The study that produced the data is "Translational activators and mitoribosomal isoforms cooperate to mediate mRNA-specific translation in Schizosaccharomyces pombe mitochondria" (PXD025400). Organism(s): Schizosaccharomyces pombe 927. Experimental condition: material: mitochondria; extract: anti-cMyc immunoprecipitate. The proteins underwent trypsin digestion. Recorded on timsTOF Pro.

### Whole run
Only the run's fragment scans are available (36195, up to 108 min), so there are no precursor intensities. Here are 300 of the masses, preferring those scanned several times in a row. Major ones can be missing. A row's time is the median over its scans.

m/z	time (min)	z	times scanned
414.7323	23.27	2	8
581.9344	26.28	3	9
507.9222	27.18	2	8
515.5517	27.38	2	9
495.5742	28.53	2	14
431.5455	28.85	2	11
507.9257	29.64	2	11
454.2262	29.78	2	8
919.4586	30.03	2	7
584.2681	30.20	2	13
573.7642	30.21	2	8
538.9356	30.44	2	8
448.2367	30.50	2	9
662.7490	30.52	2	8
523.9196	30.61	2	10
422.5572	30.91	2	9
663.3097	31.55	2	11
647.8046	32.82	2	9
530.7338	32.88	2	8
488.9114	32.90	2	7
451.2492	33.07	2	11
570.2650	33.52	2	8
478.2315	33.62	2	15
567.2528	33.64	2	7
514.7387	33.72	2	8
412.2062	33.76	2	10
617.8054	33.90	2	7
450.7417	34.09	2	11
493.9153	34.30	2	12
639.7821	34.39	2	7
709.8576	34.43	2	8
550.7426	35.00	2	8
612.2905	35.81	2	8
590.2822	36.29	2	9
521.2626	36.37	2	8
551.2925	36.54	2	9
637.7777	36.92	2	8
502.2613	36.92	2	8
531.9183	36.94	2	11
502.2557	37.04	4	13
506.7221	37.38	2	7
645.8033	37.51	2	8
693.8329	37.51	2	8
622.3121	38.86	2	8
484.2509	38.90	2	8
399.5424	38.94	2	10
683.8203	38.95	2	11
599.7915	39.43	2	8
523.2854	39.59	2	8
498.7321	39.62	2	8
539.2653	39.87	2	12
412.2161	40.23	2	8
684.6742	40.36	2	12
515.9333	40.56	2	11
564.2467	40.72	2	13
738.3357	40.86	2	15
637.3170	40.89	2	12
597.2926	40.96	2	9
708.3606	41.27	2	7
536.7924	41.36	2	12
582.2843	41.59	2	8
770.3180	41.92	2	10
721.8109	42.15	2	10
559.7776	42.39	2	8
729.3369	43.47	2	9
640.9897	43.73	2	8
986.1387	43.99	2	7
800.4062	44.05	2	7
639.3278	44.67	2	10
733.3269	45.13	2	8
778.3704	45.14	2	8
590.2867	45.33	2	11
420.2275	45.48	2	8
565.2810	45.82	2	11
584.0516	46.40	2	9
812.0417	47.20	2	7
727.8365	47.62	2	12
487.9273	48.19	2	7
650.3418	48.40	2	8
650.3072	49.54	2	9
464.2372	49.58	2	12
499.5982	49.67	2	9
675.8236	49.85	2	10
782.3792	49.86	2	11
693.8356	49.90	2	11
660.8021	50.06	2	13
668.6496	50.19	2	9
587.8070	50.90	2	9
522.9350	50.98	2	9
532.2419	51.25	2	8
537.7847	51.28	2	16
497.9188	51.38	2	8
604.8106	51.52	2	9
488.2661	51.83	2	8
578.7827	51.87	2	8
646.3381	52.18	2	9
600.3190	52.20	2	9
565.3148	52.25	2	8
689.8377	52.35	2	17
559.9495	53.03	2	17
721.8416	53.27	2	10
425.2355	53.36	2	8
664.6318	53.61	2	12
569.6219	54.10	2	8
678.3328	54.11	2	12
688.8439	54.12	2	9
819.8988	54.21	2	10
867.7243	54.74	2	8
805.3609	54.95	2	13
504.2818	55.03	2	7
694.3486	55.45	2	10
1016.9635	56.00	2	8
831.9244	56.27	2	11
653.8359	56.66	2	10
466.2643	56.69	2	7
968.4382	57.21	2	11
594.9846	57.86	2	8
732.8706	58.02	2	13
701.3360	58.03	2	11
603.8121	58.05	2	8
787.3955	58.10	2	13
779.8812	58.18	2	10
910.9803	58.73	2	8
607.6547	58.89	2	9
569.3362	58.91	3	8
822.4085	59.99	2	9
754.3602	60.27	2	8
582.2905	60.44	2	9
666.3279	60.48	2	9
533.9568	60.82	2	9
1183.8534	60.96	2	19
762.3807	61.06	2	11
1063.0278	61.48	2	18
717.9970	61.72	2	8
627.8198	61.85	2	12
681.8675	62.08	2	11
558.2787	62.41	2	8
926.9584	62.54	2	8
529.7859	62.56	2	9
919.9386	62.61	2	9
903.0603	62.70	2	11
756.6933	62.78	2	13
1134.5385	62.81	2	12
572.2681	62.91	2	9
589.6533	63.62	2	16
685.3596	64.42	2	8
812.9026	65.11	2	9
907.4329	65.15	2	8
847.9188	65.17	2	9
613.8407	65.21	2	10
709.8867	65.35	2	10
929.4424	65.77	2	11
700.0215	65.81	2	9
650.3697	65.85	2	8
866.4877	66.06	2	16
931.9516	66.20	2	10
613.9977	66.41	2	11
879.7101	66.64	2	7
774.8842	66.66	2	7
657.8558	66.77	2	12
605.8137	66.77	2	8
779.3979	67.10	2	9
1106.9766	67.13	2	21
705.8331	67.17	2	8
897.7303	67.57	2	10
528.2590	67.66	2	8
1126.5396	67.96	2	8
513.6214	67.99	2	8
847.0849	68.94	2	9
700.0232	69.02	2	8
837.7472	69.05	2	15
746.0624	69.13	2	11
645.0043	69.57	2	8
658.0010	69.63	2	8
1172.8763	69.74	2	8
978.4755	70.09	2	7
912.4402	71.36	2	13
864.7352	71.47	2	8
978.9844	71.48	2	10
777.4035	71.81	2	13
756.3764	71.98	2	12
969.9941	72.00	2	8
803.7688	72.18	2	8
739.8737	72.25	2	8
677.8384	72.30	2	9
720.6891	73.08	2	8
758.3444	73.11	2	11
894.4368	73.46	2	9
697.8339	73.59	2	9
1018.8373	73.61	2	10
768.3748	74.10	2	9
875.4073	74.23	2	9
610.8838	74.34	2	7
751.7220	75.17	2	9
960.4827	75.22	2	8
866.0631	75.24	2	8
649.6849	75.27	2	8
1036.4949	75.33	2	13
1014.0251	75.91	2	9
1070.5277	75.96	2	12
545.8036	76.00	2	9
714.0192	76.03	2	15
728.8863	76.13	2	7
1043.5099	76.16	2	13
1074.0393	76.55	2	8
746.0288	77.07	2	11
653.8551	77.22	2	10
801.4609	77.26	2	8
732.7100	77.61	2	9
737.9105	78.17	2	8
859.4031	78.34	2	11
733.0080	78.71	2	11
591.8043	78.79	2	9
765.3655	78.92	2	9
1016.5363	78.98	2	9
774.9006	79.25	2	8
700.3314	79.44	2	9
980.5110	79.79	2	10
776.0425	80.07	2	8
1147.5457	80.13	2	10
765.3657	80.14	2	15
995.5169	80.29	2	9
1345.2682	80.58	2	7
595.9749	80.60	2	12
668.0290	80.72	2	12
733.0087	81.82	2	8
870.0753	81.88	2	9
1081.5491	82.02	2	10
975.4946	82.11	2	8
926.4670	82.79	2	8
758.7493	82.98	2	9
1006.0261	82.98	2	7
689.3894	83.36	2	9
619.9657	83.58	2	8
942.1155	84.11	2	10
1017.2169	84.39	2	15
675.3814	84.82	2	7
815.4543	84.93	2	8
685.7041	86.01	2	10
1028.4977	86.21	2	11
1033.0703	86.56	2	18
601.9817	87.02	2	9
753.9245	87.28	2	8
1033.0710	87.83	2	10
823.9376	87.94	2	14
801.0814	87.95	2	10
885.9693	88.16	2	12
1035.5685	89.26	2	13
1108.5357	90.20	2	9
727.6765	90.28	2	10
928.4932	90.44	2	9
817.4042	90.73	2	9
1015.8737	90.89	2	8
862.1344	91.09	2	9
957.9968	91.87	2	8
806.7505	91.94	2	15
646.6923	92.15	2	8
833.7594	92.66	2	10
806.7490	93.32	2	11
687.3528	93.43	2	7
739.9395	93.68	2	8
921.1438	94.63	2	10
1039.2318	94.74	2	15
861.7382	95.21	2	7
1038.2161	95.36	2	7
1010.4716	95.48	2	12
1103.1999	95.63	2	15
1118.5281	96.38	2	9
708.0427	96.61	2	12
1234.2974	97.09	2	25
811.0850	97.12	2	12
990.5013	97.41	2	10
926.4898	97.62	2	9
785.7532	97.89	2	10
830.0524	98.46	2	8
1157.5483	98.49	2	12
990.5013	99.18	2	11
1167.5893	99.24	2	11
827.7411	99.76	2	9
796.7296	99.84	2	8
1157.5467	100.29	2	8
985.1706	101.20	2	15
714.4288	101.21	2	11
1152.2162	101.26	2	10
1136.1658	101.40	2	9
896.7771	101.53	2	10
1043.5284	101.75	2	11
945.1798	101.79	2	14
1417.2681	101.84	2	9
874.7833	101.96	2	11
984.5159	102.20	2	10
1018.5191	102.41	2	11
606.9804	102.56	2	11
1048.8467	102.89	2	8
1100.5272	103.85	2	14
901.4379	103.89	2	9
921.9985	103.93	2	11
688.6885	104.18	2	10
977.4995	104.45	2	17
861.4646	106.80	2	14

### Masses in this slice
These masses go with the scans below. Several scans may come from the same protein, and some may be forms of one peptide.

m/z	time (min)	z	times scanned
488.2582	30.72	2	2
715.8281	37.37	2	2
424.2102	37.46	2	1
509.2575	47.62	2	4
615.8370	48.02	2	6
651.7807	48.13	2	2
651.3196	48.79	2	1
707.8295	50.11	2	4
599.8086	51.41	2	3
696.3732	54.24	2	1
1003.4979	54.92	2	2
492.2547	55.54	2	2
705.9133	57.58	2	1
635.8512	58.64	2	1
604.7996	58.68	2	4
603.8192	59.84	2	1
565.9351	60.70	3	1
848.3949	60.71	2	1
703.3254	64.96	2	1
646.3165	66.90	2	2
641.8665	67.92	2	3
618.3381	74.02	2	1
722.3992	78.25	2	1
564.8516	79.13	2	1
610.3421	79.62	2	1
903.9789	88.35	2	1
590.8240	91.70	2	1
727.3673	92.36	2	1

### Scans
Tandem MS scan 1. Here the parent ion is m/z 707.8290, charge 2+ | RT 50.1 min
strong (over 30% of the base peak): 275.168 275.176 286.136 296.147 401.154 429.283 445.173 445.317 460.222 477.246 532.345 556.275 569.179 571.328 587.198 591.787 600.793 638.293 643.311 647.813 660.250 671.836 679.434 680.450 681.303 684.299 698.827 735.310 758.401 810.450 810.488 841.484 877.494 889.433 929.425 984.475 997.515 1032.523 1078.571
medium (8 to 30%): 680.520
Peptide call: ESSDDAMFSGLKK
Confidence in the match: strong, 90%
Explained peaks: 445.32: y4 | 532.35: y5 | 556.28: y10++ | 587.20: b6-H2O | 643.31: y12++ | 698.83: precursor-H2O++ | 810.45: y7

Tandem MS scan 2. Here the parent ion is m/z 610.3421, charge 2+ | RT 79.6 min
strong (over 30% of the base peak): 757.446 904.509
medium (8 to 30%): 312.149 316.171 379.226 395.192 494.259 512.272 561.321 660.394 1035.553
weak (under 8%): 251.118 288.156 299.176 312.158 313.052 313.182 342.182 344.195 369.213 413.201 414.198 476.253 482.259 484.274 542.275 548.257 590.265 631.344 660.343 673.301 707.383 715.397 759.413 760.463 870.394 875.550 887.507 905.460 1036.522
Peptide call: AIMFPVDTVVK
Confidence in the match: very strong, 99%
Explained peaks: 312.16: internal-PVD | 316.17: b3 | 344.20: internal-FPV | 379.23: y7++ | 413.20: internal-PVDT | 512.27: internal-PVDTV | 542.28: b5-H2O | 561.32: y5 | 660.39: y6 | 757.45: y7 | 904.51: y8 | 1035.55: y9

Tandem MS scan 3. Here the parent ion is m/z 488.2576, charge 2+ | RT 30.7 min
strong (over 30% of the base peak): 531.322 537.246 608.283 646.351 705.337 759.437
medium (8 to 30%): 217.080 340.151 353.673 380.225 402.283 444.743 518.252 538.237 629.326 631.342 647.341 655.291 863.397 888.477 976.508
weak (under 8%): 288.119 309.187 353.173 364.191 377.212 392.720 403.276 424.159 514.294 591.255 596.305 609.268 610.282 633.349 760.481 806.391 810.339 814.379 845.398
Peptide call: SELDEVRK
Confidence in the match: very strong, 99%
Explained peaks: 217.08: b2 | 380.23: y6++ | 402.28: y3 | 444.74: y7++ | 514.29: y4-NH3 | 531.32: y4 | 629.33: y5-NH3 | 646.35: y5 | 655.29: b6-H2O | 759.44: y6 | 888.48: y7
Another precursor seems to contribute: LGTPAC[Carbamidomethyl]TTR (2+, m/z 488.75): 377.21: y3 | 537.25: y4 | 608.28: y5 | 705.34: y6

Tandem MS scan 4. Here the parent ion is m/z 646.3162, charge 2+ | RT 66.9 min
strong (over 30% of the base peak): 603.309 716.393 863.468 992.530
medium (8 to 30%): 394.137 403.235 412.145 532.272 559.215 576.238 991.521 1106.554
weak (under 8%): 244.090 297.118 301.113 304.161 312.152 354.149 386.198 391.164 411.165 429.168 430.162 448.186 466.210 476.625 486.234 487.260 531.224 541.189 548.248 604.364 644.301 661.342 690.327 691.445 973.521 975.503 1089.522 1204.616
Peptide call: GGADQFIAEVER
Confidence in the match: very strong, 99%
Explained peaks: 301.11: b4 | 304.16: y2 | 386.20: y3-NH3 | 391.16: internal-DQF | 403.24: y3 | 411.17: b5-H2O | 412.15: b5-NH3 | 429.17: b5 | 487.26: y8-H2O++ | 532.27: y4 | 548.25: a6 | 559.22: b6-NH3 | 576.24: b6 | 603.31: y5 | 716.39: y6 | 863.47: y7 | 973.52: y8-H2O | 991.52: y8 | 1089.52: y9-NH3 | 1106.55: y9

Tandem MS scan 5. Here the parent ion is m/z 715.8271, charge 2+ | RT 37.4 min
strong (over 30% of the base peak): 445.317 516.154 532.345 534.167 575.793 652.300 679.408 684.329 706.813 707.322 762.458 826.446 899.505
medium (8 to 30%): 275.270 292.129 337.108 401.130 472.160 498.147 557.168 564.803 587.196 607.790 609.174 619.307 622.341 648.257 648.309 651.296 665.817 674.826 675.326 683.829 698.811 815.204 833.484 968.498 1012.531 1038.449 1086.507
Against scan 1, the neutral mass is about 16.00 Da heavier. Recurring here: that scan's y4 and y5. Moved by the same mass, divided by the ion's charge: that scan's y7 to 826.45, y12++ to 651.30.
Peptide call: ESSDDAM[Oxidation]FSGLKK
Confidence in the match: very strong, 99%
Explained peaks: 292.13: internal-FSG | 401.13: b4-H2O | 445.32: y4 | 516.15: b5-H2O | 532.35: y5 | 534.17: b5 | 575.79: y11-CH4SO++ | 587.20: b6-H2O | 607.79: y11++ | 619.31: y12-CH4SO++ | 651.30: y12++ | 679.41: y6 | 683.83: precursor-CH4SO++ | 706.81: precursor-H2O++ | 707.32: precursor-NH3++ | 826.45: y7 | 833.48: y8-CH4SO | 1012.53: y9

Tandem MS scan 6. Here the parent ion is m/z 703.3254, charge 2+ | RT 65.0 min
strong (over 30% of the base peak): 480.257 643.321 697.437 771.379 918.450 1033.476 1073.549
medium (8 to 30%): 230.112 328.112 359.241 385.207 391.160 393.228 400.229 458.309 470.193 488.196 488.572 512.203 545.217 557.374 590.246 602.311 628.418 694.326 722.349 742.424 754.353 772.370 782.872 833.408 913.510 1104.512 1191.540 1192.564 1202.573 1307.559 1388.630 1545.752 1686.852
Peptide call: VDSADFQYSAFR
Confidence in the match: very strong, 99%
Explained peaks: 391.16: internal-DFQ | 393.23: y3 | 470.19: b5-H2O | 480.26: y4 | 488.20: b5 | 643.32: y5 | 754.35: y6-NH3 | 771.38: y6 | 918.45: y7 | 1033.48: y8 | 1104.51: y9 | 1191.54: y10

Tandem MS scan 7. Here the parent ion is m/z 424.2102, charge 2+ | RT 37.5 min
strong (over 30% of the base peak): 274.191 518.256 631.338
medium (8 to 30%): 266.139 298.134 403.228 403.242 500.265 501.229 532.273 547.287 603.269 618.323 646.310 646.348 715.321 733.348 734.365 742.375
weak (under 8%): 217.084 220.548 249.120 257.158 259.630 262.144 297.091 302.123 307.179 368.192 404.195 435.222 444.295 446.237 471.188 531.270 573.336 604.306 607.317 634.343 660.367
Compared with scan 3, the neutral mass is about 128.09 Da lighter. Shared peaks include scan 3's b2. Shifted by that mass: that scan's y3 to 274.19 (y2 here), y4 to 403.23 (y3 here), y5 to 518.26 (y4 here), y6 to 631.34 (y5 here).
Peptide call: SELDEVR
Confidence in the match: strong, 95%
Explained peaks: 217.08: b2 | 257.16: y2-NH3 | 259.63: y4++ | 274.19: y2 | 403.23: y3 | 501.23: y4-NH3 | 518.26: y4 | 631.34: y5 | 742.38: y6-H2O

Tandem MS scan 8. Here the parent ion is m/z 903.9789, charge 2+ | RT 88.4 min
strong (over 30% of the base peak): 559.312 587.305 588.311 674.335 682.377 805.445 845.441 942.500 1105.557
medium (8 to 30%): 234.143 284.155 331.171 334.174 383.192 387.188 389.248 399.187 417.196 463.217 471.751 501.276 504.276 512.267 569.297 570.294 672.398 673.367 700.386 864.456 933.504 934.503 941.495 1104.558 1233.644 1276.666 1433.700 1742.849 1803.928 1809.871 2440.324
Peptide call: SFVELNALQTSIDTIR
Confidence in the match: strong, 90%
Explained peaks: 334.17: b3 | 389.25: y3 | 463.22: b4 | 504.28: y4 | 559.31: y10++ | 805.45: y7 | 933.50: y8 | 934.50: y8 iso1
Another precursor seems to contribute: SISELGIYPAVDPLDSK (2+, m/z 902.47): 234.14: y2 | 417.20: b4 | 587.31: b6 | 674.34: y6 | 700.39: b7 | 941.50: y9 | 1104.56: y10

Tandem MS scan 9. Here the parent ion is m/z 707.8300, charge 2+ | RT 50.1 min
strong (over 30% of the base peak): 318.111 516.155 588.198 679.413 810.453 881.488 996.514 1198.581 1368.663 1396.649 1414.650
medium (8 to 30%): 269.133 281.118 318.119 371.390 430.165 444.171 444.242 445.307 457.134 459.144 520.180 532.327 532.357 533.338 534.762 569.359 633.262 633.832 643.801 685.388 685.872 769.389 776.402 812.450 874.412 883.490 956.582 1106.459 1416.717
Against scan 5, the neutral mass is about 15.99 Da lighter. Recurring here: scan 5's y4 and y6. Moved by the same mass: that scan's y7 to 810.45, y9 to 996.51.
Peptide call: ESSDDAMFSGLKK
Confidence in the match: very strong, 99%
Explained peaks: 318.11: internal-DAM | 445.31: y4 | 516.16: b5-H2O | 679.41: y6 | 810.45: y7 | 881.49: y8 | 996.51: y9 | 1198.58: y11 | 1414.65: precursor

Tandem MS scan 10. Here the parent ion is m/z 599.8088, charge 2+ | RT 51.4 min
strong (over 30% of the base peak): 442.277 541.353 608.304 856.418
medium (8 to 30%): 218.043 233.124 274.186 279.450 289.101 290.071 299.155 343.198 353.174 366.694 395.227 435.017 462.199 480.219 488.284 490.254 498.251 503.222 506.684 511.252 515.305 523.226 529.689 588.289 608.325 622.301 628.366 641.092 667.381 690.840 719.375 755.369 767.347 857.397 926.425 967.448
Peptide call: TLQTFPSNYK
Confidence in the match: strong, 90%
Explained peaks: 343.20: b3 | 462.20: internal-PSNY | 511.25: y4 | 608.30: y5 | 755.37: y6 | 856.42: y7 | 967.45: y8-NH3

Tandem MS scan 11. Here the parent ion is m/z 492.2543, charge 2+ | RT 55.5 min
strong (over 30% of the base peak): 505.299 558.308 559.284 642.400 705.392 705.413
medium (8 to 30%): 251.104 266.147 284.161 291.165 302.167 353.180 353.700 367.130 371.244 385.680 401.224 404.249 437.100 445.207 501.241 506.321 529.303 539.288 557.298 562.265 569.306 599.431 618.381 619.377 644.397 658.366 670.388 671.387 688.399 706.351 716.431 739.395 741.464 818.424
Peptide call: DYSLTISGK
Confidence in the match: very strong, 99%
Explained peaks: 251.10: a2 | 291.17: y3 | 404.25: y4 | 505.30: y5 | 618.38: y6 | 705.41: y7

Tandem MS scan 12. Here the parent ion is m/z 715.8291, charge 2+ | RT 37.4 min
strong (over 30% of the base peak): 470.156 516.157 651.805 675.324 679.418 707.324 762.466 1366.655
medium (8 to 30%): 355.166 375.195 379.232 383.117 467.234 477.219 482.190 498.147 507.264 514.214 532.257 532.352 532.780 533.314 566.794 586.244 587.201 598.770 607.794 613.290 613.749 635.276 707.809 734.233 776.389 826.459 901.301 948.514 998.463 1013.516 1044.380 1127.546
The same precursor as scan 5 and at about the same time. The peaks in common include that scan's y5, y6, y7 and y11++.
Peptide call: ESSDDAM[Oxidation]FSGLKK
Confidence in the match: strong, 90%
Explained peaks: 516.16: b5-H2O | 532.35: y5 | 587.20: b6-H2O | 607.79: y11++ | 679.42: y6 | 707.32: precursor-NH3++ | 734.23: b7-H2O | 826.46: y7 | 1127.55: y10

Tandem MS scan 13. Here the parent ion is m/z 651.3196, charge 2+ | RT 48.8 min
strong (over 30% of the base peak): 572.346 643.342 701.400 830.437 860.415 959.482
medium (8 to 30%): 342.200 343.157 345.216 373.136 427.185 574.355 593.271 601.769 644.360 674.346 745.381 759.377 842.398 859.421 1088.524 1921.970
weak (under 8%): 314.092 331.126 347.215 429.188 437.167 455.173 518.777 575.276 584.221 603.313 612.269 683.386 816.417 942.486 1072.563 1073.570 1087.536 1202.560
Peptide call: VNEEEEGINLR
Confidence in the match: very strong, 99%
Explained peaks: 342.20: y6-H2O++ | 343.16: b3 | 373.14: internal-NEE | 455.17: b4-NH3 | 572.35: y5 | 584.22: b5-NH3 | 593.27: y10-NH3++ | 683.39: y6-H2O | 701.40: y6 | 830.44: y7 | 959.48: y8 | 1088.52: y9 | 1202.56: y10
Another precursor seems to contribute: TNDLNAAVEEAR (2+, m/z 651.82): 331.13: b3 | 603.31: y5 | 674.35: y6 | 745.38: y7 | 859.42: y8 | 1087.54: y10

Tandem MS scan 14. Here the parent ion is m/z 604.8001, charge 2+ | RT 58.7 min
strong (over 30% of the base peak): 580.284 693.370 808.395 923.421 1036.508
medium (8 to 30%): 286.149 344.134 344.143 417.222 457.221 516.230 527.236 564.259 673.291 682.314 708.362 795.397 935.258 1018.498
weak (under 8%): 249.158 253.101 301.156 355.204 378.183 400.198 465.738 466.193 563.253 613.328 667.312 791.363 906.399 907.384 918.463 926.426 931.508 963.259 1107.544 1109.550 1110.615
Peptide call: TALDDLYNQR
Confidence in the match: very strong, 99%
Explained peaks: 286.15: y2-NH3 | 344.14: internal-LDD | 400.20: y3-NH3 | 417.22: y3 | 516.23: b5 | 563.25: y4-NH3 | 580.28: y4 | 693.37: y5 | 791.36: y6-NH3 | 808.40: y6 | 906.40: y7-NH3 | 923.42: y7 | 1018.50: y8-H2O | 1036.51: y8 | 1107.54: y9

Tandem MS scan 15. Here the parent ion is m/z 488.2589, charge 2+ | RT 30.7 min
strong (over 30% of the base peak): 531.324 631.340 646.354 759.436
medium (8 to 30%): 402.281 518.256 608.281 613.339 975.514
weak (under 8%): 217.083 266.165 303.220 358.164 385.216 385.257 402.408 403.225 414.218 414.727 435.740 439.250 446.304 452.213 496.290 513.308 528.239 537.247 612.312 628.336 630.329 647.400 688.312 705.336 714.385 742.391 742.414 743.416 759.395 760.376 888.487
The same precursor as scan 3 and at about the same time. Recurring here: that scan's b2, y3, y4, y5, y6 and y7.
Peptide call: SELDEVRK
Confidence in the match: very strong, 99%
Explained peaks: 217.08: b2 | 266.17: y4++ | 303.22: y2 | 358.16: internal-ELD | 385.26: y3-NH3 | 402.28: y3 | 435.74: y7-H2O++ | 513.31: y4-H2O | 531.32: y4 | 628.34: y5-H2O | 646.35: y5 | 742.41: y6-NH3 | 759.44: y6 | 888.49: y7 | 975.51: precursor

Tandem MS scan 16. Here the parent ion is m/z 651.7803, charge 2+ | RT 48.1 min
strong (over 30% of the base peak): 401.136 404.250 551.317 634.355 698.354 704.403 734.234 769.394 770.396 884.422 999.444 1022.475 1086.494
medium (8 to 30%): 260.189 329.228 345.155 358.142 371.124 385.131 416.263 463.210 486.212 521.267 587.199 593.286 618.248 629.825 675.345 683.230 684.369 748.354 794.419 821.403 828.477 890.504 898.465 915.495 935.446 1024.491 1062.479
Compared with scan 5, the neutral mass is about 128.09 Da lighter. Shifted by that mass: scan 5's y5 to 404.25 (y4 here), y6 to 551.32 (y5 here), y7 to 698.35 (y6 here), y9 to 884.42 (y8 here).
Peptide call: ESSDDAM[Oxidation]FSGLK
Confidence in the match: very strong, 99%
Explained peaks: 401.14: b4-H2O | 404.25: y4 | 551.32: y5 | 587.20: b6-H2O | 634.36: y6-CH4SO | 698.35: y6 | 734.23: b7-H2O | 769.39: y7 | 884.42: y8 | 935.45: y9-CH4SO | 999.44: y9 | 1022.48: y10-CH4SO | 1086.49: y10

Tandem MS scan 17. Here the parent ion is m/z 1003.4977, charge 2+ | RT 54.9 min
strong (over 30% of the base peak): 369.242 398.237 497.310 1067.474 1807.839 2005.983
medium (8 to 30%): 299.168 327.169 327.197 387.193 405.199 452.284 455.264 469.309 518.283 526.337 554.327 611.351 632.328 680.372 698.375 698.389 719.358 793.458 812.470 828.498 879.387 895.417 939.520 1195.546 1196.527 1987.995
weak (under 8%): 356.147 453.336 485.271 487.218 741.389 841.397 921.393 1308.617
Peptide call: VVQAVGGSIQSTC[Carbamidomethyl]SNIEEK
Confidence in the match: very strong, 99%
Explained peaks: 327.20: b3 | 387.19: y3-H2O | 398.24: b4 | 405.20: y3 | 497.31: b5 | 518.28: y4 | 526.34: a6 | 554.33: b6 | 611.35: b7 | 632.33: y5 | 680.37: b8-H2O | 698.39: b8 | 719.36: y6 | 793.46: b9-H2O | 879.39: y7 | 895.42: y17-H2O++ | 939.52: b10 | 1067.47: y9 | 1195.55: y10 | 1308.62: y11 | 1807.84: y17 | 2005.98: precursor

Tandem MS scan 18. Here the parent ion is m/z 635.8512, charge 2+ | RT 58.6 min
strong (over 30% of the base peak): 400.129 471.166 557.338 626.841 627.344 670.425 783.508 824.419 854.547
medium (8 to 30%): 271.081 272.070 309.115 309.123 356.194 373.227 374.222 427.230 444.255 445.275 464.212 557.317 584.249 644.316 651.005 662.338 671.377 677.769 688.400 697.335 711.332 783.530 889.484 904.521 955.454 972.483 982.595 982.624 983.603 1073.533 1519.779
Peptide call: QC[Carbamidomethyl]QALILAPTR
Confidence in the match: very strong, 99%
Explained peaks: 271.08: b2-H2O | 272.07: b2-NH3 | 356.19: y3-NH3 | 400.13: b3-NH3 | 427.23: y4-NH3 | 444.26: y4 | 471.17: b4-NH3 | 557.34: y5 | 584.25: b5-NH3 | 626.84: precursor-H2O++ | 627.34: precursor-NH3++ | 670.43: y6 | 697.34: b6-NH3 | 783.51: y7 | 854.55: y8 | 982.60: y9 | 983.60: y9 iso1

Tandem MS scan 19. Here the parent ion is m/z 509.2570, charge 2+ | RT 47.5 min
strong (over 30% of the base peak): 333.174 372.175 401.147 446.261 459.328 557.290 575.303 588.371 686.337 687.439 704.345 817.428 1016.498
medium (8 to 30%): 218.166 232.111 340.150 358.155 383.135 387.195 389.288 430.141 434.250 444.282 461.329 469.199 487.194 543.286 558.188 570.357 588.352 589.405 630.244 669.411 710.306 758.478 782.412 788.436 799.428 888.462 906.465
Peptide call: EALEELDAK
Confidence in the match: very strong, 99%
Explained peaks: 333.17: y3 | 372.18: internal-LEE | 446.26: y4 | 557.29: y5-H2O | 575.30: y5 | 686.34: y6-H2O | 704.35: y6 | 817.43: y7 | 888.46: y8

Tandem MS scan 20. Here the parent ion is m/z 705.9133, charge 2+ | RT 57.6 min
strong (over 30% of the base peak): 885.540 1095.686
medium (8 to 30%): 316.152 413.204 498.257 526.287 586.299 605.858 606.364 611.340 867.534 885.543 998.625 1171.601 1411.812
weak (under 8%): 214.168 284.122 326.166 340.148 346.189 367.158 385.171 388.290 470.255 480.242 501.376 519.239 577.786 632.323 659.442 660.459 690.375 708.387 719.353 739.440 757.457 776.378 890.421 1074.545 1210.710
Peptide call: TVDPIPEGTIIKK
Confidence in the match: very strong, 99%
Explained peaks: 284.12: internal-PEG | 316.15: b3 | 385.17: internal-PEGT | 388.29: y3 | 413.20: b4 | 498.26: internal-PEGTI | 501.38: y4 | 526.29: b5 | 605.86: y11++ | 606.36: y11++ iso1 | 611.34: internal-PEGTII | 659.44: y6 | 867.53: y8-H2O | 885.54: y8 | 998.63: y9 | 1095.69: y10 | 1210.71: y11
Another precursor seems to contribute: QIPAINGSIEGEGK (2+, m/z 706.87): 519.24: y5 | 632.32: y6 | 719.35: y7 | 776.38: y8 | 890.42: y9 | 1074.55: y11 | 1171.60: y12

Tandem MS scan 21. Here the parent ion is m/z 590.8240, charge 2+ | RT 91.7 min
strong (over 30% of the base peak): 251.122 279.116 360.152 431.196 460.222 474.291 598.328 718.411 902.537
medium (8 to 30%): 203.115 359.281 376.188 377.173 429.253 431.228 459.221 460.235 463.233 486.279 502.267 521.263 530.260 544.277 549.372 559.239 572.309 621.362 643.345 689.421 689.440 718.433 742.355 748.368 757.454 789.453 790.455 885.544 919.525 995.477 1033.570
Peptide call: FMIAPFDVIK
Confidence in the match: very strong, 99%
Explained peaks: 251.12: a2 | 279.12: b2 | 360.15: internal-PFD | 459.22: internal-PFDV | 463.23: b4 | 474.29: y4 | 572.31: internal-PFDVI | 621.36: y5 | 718.41: y6 | 789.45: y7 | 902.54: y8 | 1033.57: y9

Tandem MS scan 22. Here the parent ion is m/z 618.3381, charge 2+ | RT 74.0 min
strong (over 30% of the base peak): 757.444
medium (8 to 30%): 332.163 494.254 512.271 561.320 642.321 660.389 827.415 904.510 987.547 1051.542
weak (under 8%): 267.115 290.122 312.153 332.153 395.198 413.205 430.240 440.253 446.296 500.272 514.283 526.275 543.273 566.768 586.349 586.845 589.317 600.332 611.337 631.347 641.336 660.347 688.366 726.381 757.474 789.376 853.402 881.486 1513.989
Relative to scan 2, the neutral mass is about 15.99 Da heavier. Shared peaks include that scan's y5, y6, y7 and y8. Shifted by that mass: scan 2's b3 to 332.16, y9 to 1051.54.
Peptide call: AIM[Oxidation]FPVDTVVK
Confidence in the match: very strong, 99%
Explained peaks: 312.15: internal-PVD | 332.16: b3 | 446.30: y4 | 512.27: internal-PVDTV | 526.28: y9++ | 561.32: y5 | 611.34: internal-PVDTVV | 660.39: y6 | 726.38: b7-CH4SO | 757.44: y7 | 904.51: y8 | 987.55: y9-CH4SO | 1051.54: y9

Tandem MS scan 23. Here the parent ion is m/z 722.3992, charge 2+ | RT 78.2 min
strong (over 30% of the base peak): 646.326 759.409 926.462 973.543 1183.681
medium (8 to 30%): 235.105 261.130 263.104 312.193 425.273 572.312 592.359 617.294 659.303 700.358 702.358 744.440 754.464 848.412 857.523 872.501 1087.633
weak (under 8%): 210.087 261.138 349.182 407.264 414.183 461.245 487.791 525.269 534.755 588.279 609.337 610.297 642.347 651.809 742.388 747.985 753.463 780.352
Peptide call: M[Oxidation]LPLTLLNATQGR
Confidence in the match: strong, 90%
Explained peaks: 261.13: b2 | 312.19: internal-PLT | 407.26: b4-CH4SO | 425.27: internal-LPLT | 461.25: y4 | 572.31: b5 | 646.33: y6 | 742.39: y7-NH3 | 759.41: y7 | 872.50: y8 | 973.54: y9 | 1183.68: y11

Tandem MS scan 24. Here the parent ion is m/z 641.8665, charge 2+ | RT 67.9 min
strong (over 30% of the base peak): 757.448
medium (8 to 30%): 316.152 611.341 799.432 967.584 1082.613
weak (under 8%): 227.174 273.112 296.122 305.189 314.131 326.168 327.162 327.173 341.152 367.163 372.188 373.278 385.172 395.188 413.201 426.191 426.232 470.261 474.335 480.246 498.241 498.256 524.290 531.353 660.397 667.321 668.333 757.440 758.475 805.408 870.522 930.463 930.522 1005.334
Against scan 20, the neutral mass is about 128.09 Da lighter. Shared peaks include scan 20's b3 and b4. Moved by the same mass: scan 20's y4 to 373.28 (y3 here), y6 to 531.35 (y5 here), y8 to 757.45 (y7 here), y9 to 870.52 (y8 here), y10 to 967.58 (y9 here).
Peptide call: TVDPIPEGTIIK
Confidence in the match: very strong, 99%
Explained peaks: 316.15: b3 | 373.28: y3 | 385.17: internal-PEGT | 395.19: b4-H2O | 413.20: b4 | 474.34: y4 | 498.26: internal-PEGTI | 531.35: y5 | 611.34: internal-PEGTII | 660.40: y6 | 757.45: y7 | 870.52: y8 | 967.58: y9 | 1082.61: y10

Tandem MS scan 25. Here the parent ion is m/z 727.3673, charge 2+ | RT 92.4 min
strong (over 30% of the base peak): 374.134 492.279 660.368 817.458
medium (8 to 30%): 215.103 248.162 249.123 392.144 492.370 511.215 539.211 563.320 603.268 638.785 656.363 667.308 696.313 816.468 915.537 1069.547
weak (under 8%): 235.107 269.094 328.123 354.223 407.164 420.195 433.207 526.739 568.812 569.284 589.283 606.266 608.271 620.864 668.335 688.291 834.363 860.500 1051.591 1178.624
Peptide call: EFDFVGVPAPFTK
Confidence in the match: very strong, 99%
Explained peaks: 248.16: y2 | 249.12: a2 | 374.13: b3-H2O | 392.14: b3 | 492.28: y4 | 511.22: a4 | 539.21: b4 | 563.32: y5 | 660.37: y6 | 816.47: y8 | 915.54: y9

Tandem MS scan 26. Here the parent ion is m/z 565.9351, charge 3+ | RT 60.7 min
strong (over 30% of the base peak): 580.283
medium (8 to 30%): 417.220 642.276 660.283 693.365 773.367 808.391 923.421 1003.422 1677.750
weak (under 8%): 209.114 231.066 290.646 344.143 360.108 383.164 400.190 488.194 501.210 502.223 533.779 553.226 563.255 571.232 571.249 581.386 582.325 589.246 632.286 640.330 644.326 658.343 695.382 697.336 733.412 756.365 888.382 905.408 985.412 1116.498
Compared with scan 14, this peptide measures about 487.20 Da heavier. The peaks in common include that scan's y3, y4, y5, y6 and y7. Shifted by that mass: that scan's b5 to 1003.42 (b9 here).
Peptide call: DDEKTALDDLYNQR
Confidence in the match: very strong, 99%
Explained peaks: 209.11: y3++ | 290.65: y4++ | 344.14: internal-LDD | 360.11: b3 | 400.19: y3-NH3 | 417.22: y3 | 488.19: b4 | 563.26: y4-NH3 | 571.23: b5-H2O | 580.28: y4 | 589.25: b5 | 632.29: a6 | 642.28: b6-H2O | 660.28: b6 | 693.37: y5 | 773.37: b7 | 808.39: y6 | 905.41: y7-H2O | 923.42: y7 | 985.41: b9-H2O | 1003.42: b9 | 1116.50: b10

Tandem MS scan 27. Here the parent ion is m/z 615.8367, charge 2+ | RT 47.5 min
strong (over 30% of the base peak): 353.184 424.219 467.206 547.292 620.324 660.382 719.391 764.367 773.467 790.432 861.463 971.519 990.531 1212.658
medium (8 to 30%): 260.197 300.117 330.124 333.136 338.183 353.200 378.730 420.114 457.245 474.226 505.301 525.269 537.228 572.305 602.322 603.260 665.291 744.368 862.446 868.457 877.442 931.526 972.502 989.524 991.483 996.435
Peptide call: QLQAAVDSGTLK
Confidence in the match: very strong, 99%
Explained peaks: 260.20: y2 | 353.18: b3-NH3 | 424.22: b4-NH3 | 505.30: y5 | 602.32: y6-H2O | 620.32: y6 | 719.39: y7 | 790.43: y8 | 861.46: y9 | 971.52: y10-H2O | 972.50: y10-NH3 | 989.52: y10

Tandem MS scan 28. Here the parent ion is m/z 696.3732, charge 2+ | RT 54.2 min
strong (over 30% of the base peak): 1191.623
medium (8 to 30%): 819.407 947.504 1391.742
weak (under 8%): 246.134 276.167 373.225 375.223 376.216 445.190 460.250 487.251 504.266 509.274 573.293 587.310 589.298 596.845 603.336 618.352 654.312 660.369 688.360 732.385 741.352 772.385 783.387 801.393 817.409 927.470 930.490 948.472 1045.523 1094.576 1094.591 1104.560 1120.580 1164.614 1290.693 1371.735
Peptide call: TVPFKSEVELDK
Confidence in the match: very strong, 99%
Explained peaks: 373.23: internal-PFK | 375.22: y3 | 445.19: internal-SEVE | 504.27: y4 | 509.27: b9++ | 587.31: y10-H2O++ | 589.30: internal-PFKSE | 603.34: y5 | 660.37: b6 | 732.39: y6 | 772.39: b7-NH3 | 801.39: y7-H2O | 819.41: y7 | 930.49: y8-NH3 | 947.50: y8 | 1094.58: y9 | 1191.62: y10 | 1290.69: y11 | 1391.74: precursor

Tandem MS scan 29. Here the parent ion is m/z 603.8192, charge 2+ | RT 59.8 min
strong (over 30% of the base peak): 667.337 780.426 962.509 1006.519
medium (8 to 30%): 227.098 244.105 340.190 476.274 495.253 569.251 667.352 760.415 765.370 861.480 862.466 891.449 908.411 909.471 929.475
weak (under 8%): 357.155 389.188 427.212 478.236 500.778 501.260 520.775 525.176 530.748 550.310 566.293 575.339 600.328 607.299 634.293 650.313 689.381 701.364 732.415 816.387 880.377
Peptide call: LSPELTASFNK
Confidence in the match: very strong, 99%
Explained peaks: 427.21: b4 | 478.24: y4-NH3 | 495.25: y4 | 566.29: y5 | 650.31: y6-NH3 | 667.34: y6 | 780.43: y7 | 891.45: y8-H2O | 909.47: y8 | 1006.52: y9

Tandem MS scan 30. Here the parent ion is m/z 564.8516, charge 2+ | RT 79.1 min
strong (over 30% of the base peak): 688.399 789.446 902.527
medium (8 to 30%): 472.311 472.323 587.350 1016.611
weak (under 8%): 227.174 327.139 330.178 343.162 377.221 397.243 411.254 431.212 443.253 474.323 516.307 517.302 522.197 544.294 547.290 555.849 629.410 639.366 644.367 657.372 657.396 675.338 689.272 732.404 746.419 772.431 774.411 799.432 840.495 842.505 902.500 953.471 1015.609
Peptide call: ILITTDLLAR
Confidence in the match: very strong, 99%
Explained peaks: 227.17: b2 | 431.21: internal-ITTD | 443.25: y8-NH3++ | 472.32: y4 | 555.85: precursor-H2O++ | 587.35: y5 | 639.37: b6-H2O | 657.37: b6 | 688.40: y6 | 789.45: y7 | 902.53: y8 | 1015.61: y9 | 1016.61: y9 iso1

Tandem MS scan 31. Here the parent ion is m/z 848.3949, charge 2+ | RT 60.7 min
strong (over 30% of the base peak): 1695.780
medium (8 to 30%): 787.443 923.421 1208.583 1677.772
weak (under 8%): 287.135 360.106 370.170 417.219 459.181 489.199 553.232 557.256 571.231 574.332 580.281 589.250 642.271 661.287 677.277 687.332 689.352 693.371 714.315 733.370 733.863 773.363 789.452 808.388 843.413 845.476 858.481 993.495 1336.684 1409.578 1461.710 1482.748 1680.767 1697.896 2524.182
Same neutral mass as scan 26, at another charge and at about the same time. Recurring here: that scan's b3, b5, b7, y3, y4, y5, y6 and y7.
Peptide call: DDEKTALDDLYNQR
Confidence in the match: very strong, 99%
Explained peaks: 360.11: b3 | 417.22: y3 | 571.23: b5-H2O | 580.28: y4 | 589.25: b5 | 642.27: b6-H2O | 693.37: y5 | 733.37: y12++ | 773.36: b7 | 808.39: y6 | 923.42: y7 | 1208.58: y10 | 1336.68: y11 | 1695.78: precursor

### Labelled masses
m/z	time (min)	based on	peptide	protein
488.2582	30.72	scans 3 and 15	SELDEVRK	SPAC458.02c
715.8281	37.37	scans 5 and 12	ESSDDAM[Oxidation]FSGLKK	SPAC458.02c
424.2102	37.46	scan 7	SELDEVR	SPAC458.02c
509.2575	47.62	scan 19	EALEELDAK	SPAC458.02c
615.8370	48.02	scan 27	QLQAAVDSGTLK	SPAC458.02c
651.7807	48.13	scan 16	ESSDDAM[Oxidation]FSGLK	SPAC458.02c
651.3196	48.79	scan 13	VNEEEEGINLR	gup1
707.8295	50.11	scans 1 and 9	ESSDDAMFSGLKK	SPAC458.02c
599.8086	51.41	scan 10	TLQTFPSNYK	SPBC1604.04
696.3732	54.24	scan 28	TVPFKSEVELDK	SPAC458.02c
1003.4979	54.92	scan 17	VVQAVGGSIQSTC[Carbamidomethyl]SNIEEK	cct7
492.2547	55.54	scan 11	DYSLTISGK	cct7
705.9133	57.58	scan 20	TVDPIPEGTIIKK	SPAC458.02c
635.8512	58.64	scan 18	QC[Carbamidomethyl]QALILAPTR	tif1
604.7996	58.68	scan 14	TALDDLYNQR	SPAC458.02c
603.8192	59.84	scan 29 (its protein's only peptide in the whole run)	LSPELTASFNK	mug191 (rests on one peptide)
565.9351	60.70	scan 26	DDEKTALDDLYNQR	SPAC458.02c
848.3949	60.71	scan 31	DDEKTALDDLYNQR	SPAC458.02c
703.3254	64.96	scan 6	VDSADFQYSAFR	gup1
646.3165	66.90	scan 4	GGADQFIAEVER	cct7
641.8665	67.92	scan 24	TVDPIPEGTIIK	SPAC458.02c
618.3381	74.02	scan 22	AIM[Oxidation]FPVDTVVK	SPBC1604.04
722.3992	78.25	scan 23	M[Oxidation]LPLTLLNATQGR	-
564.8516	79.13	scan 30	ILITTDLLAR	tif1
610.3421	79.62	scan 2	AIMFPVDTVVK	SPBC1604.04
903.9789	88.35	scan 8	SFVELNALQTSIDTIR	SPAC458.02c
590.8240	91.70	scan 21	FMIAPFDVIK	SPBC1604.04
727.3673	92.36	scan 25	EFDFVGVPAPFTK	SPAC458.02c

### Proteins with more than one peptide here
- Scans 1, 3, 5, 7, 8, 9, 12, 14, 15, 16, 19, 20, 24, 25, 26, 27, 28 and 31: 13 peptides of Uncharacterized protein C458.02c (SPAC458.02c, Q9P3W6). These scans cover residues 16-24, 100-111, 115-126, 146-161, 188-195, 212-225, 327-352 and 380-392 of its 468 residues.
- Scans 2, 10, 21 and 22: 3 peptides of Uncharacterized mitochondrial carrier C1604.04 (SPBC1604.04, O94370). These scans cover residues 32-41 and 208-228 of its 283 residues.
- Scans 4, 11 and 17: 3 peptides of Probable T-complex protein 1 subunit eta (cct7, P87153). These scans cover residues 327-345, 381-392 and 427-435 of its 558 residues.
- Scans 6 and 13: 2 peptides of Membrane-bound O-acyltransferase gup1 (gup1, Q09758). These scans cover residues 105-116 and 572-582 of its 583 residues.
- Scans 18 and 30: 2 peptides of ATP-dependent RNA helicase eIF4A (tif1, P47943). These scans cover residues 87-97 and 311-320 of its 392 residues.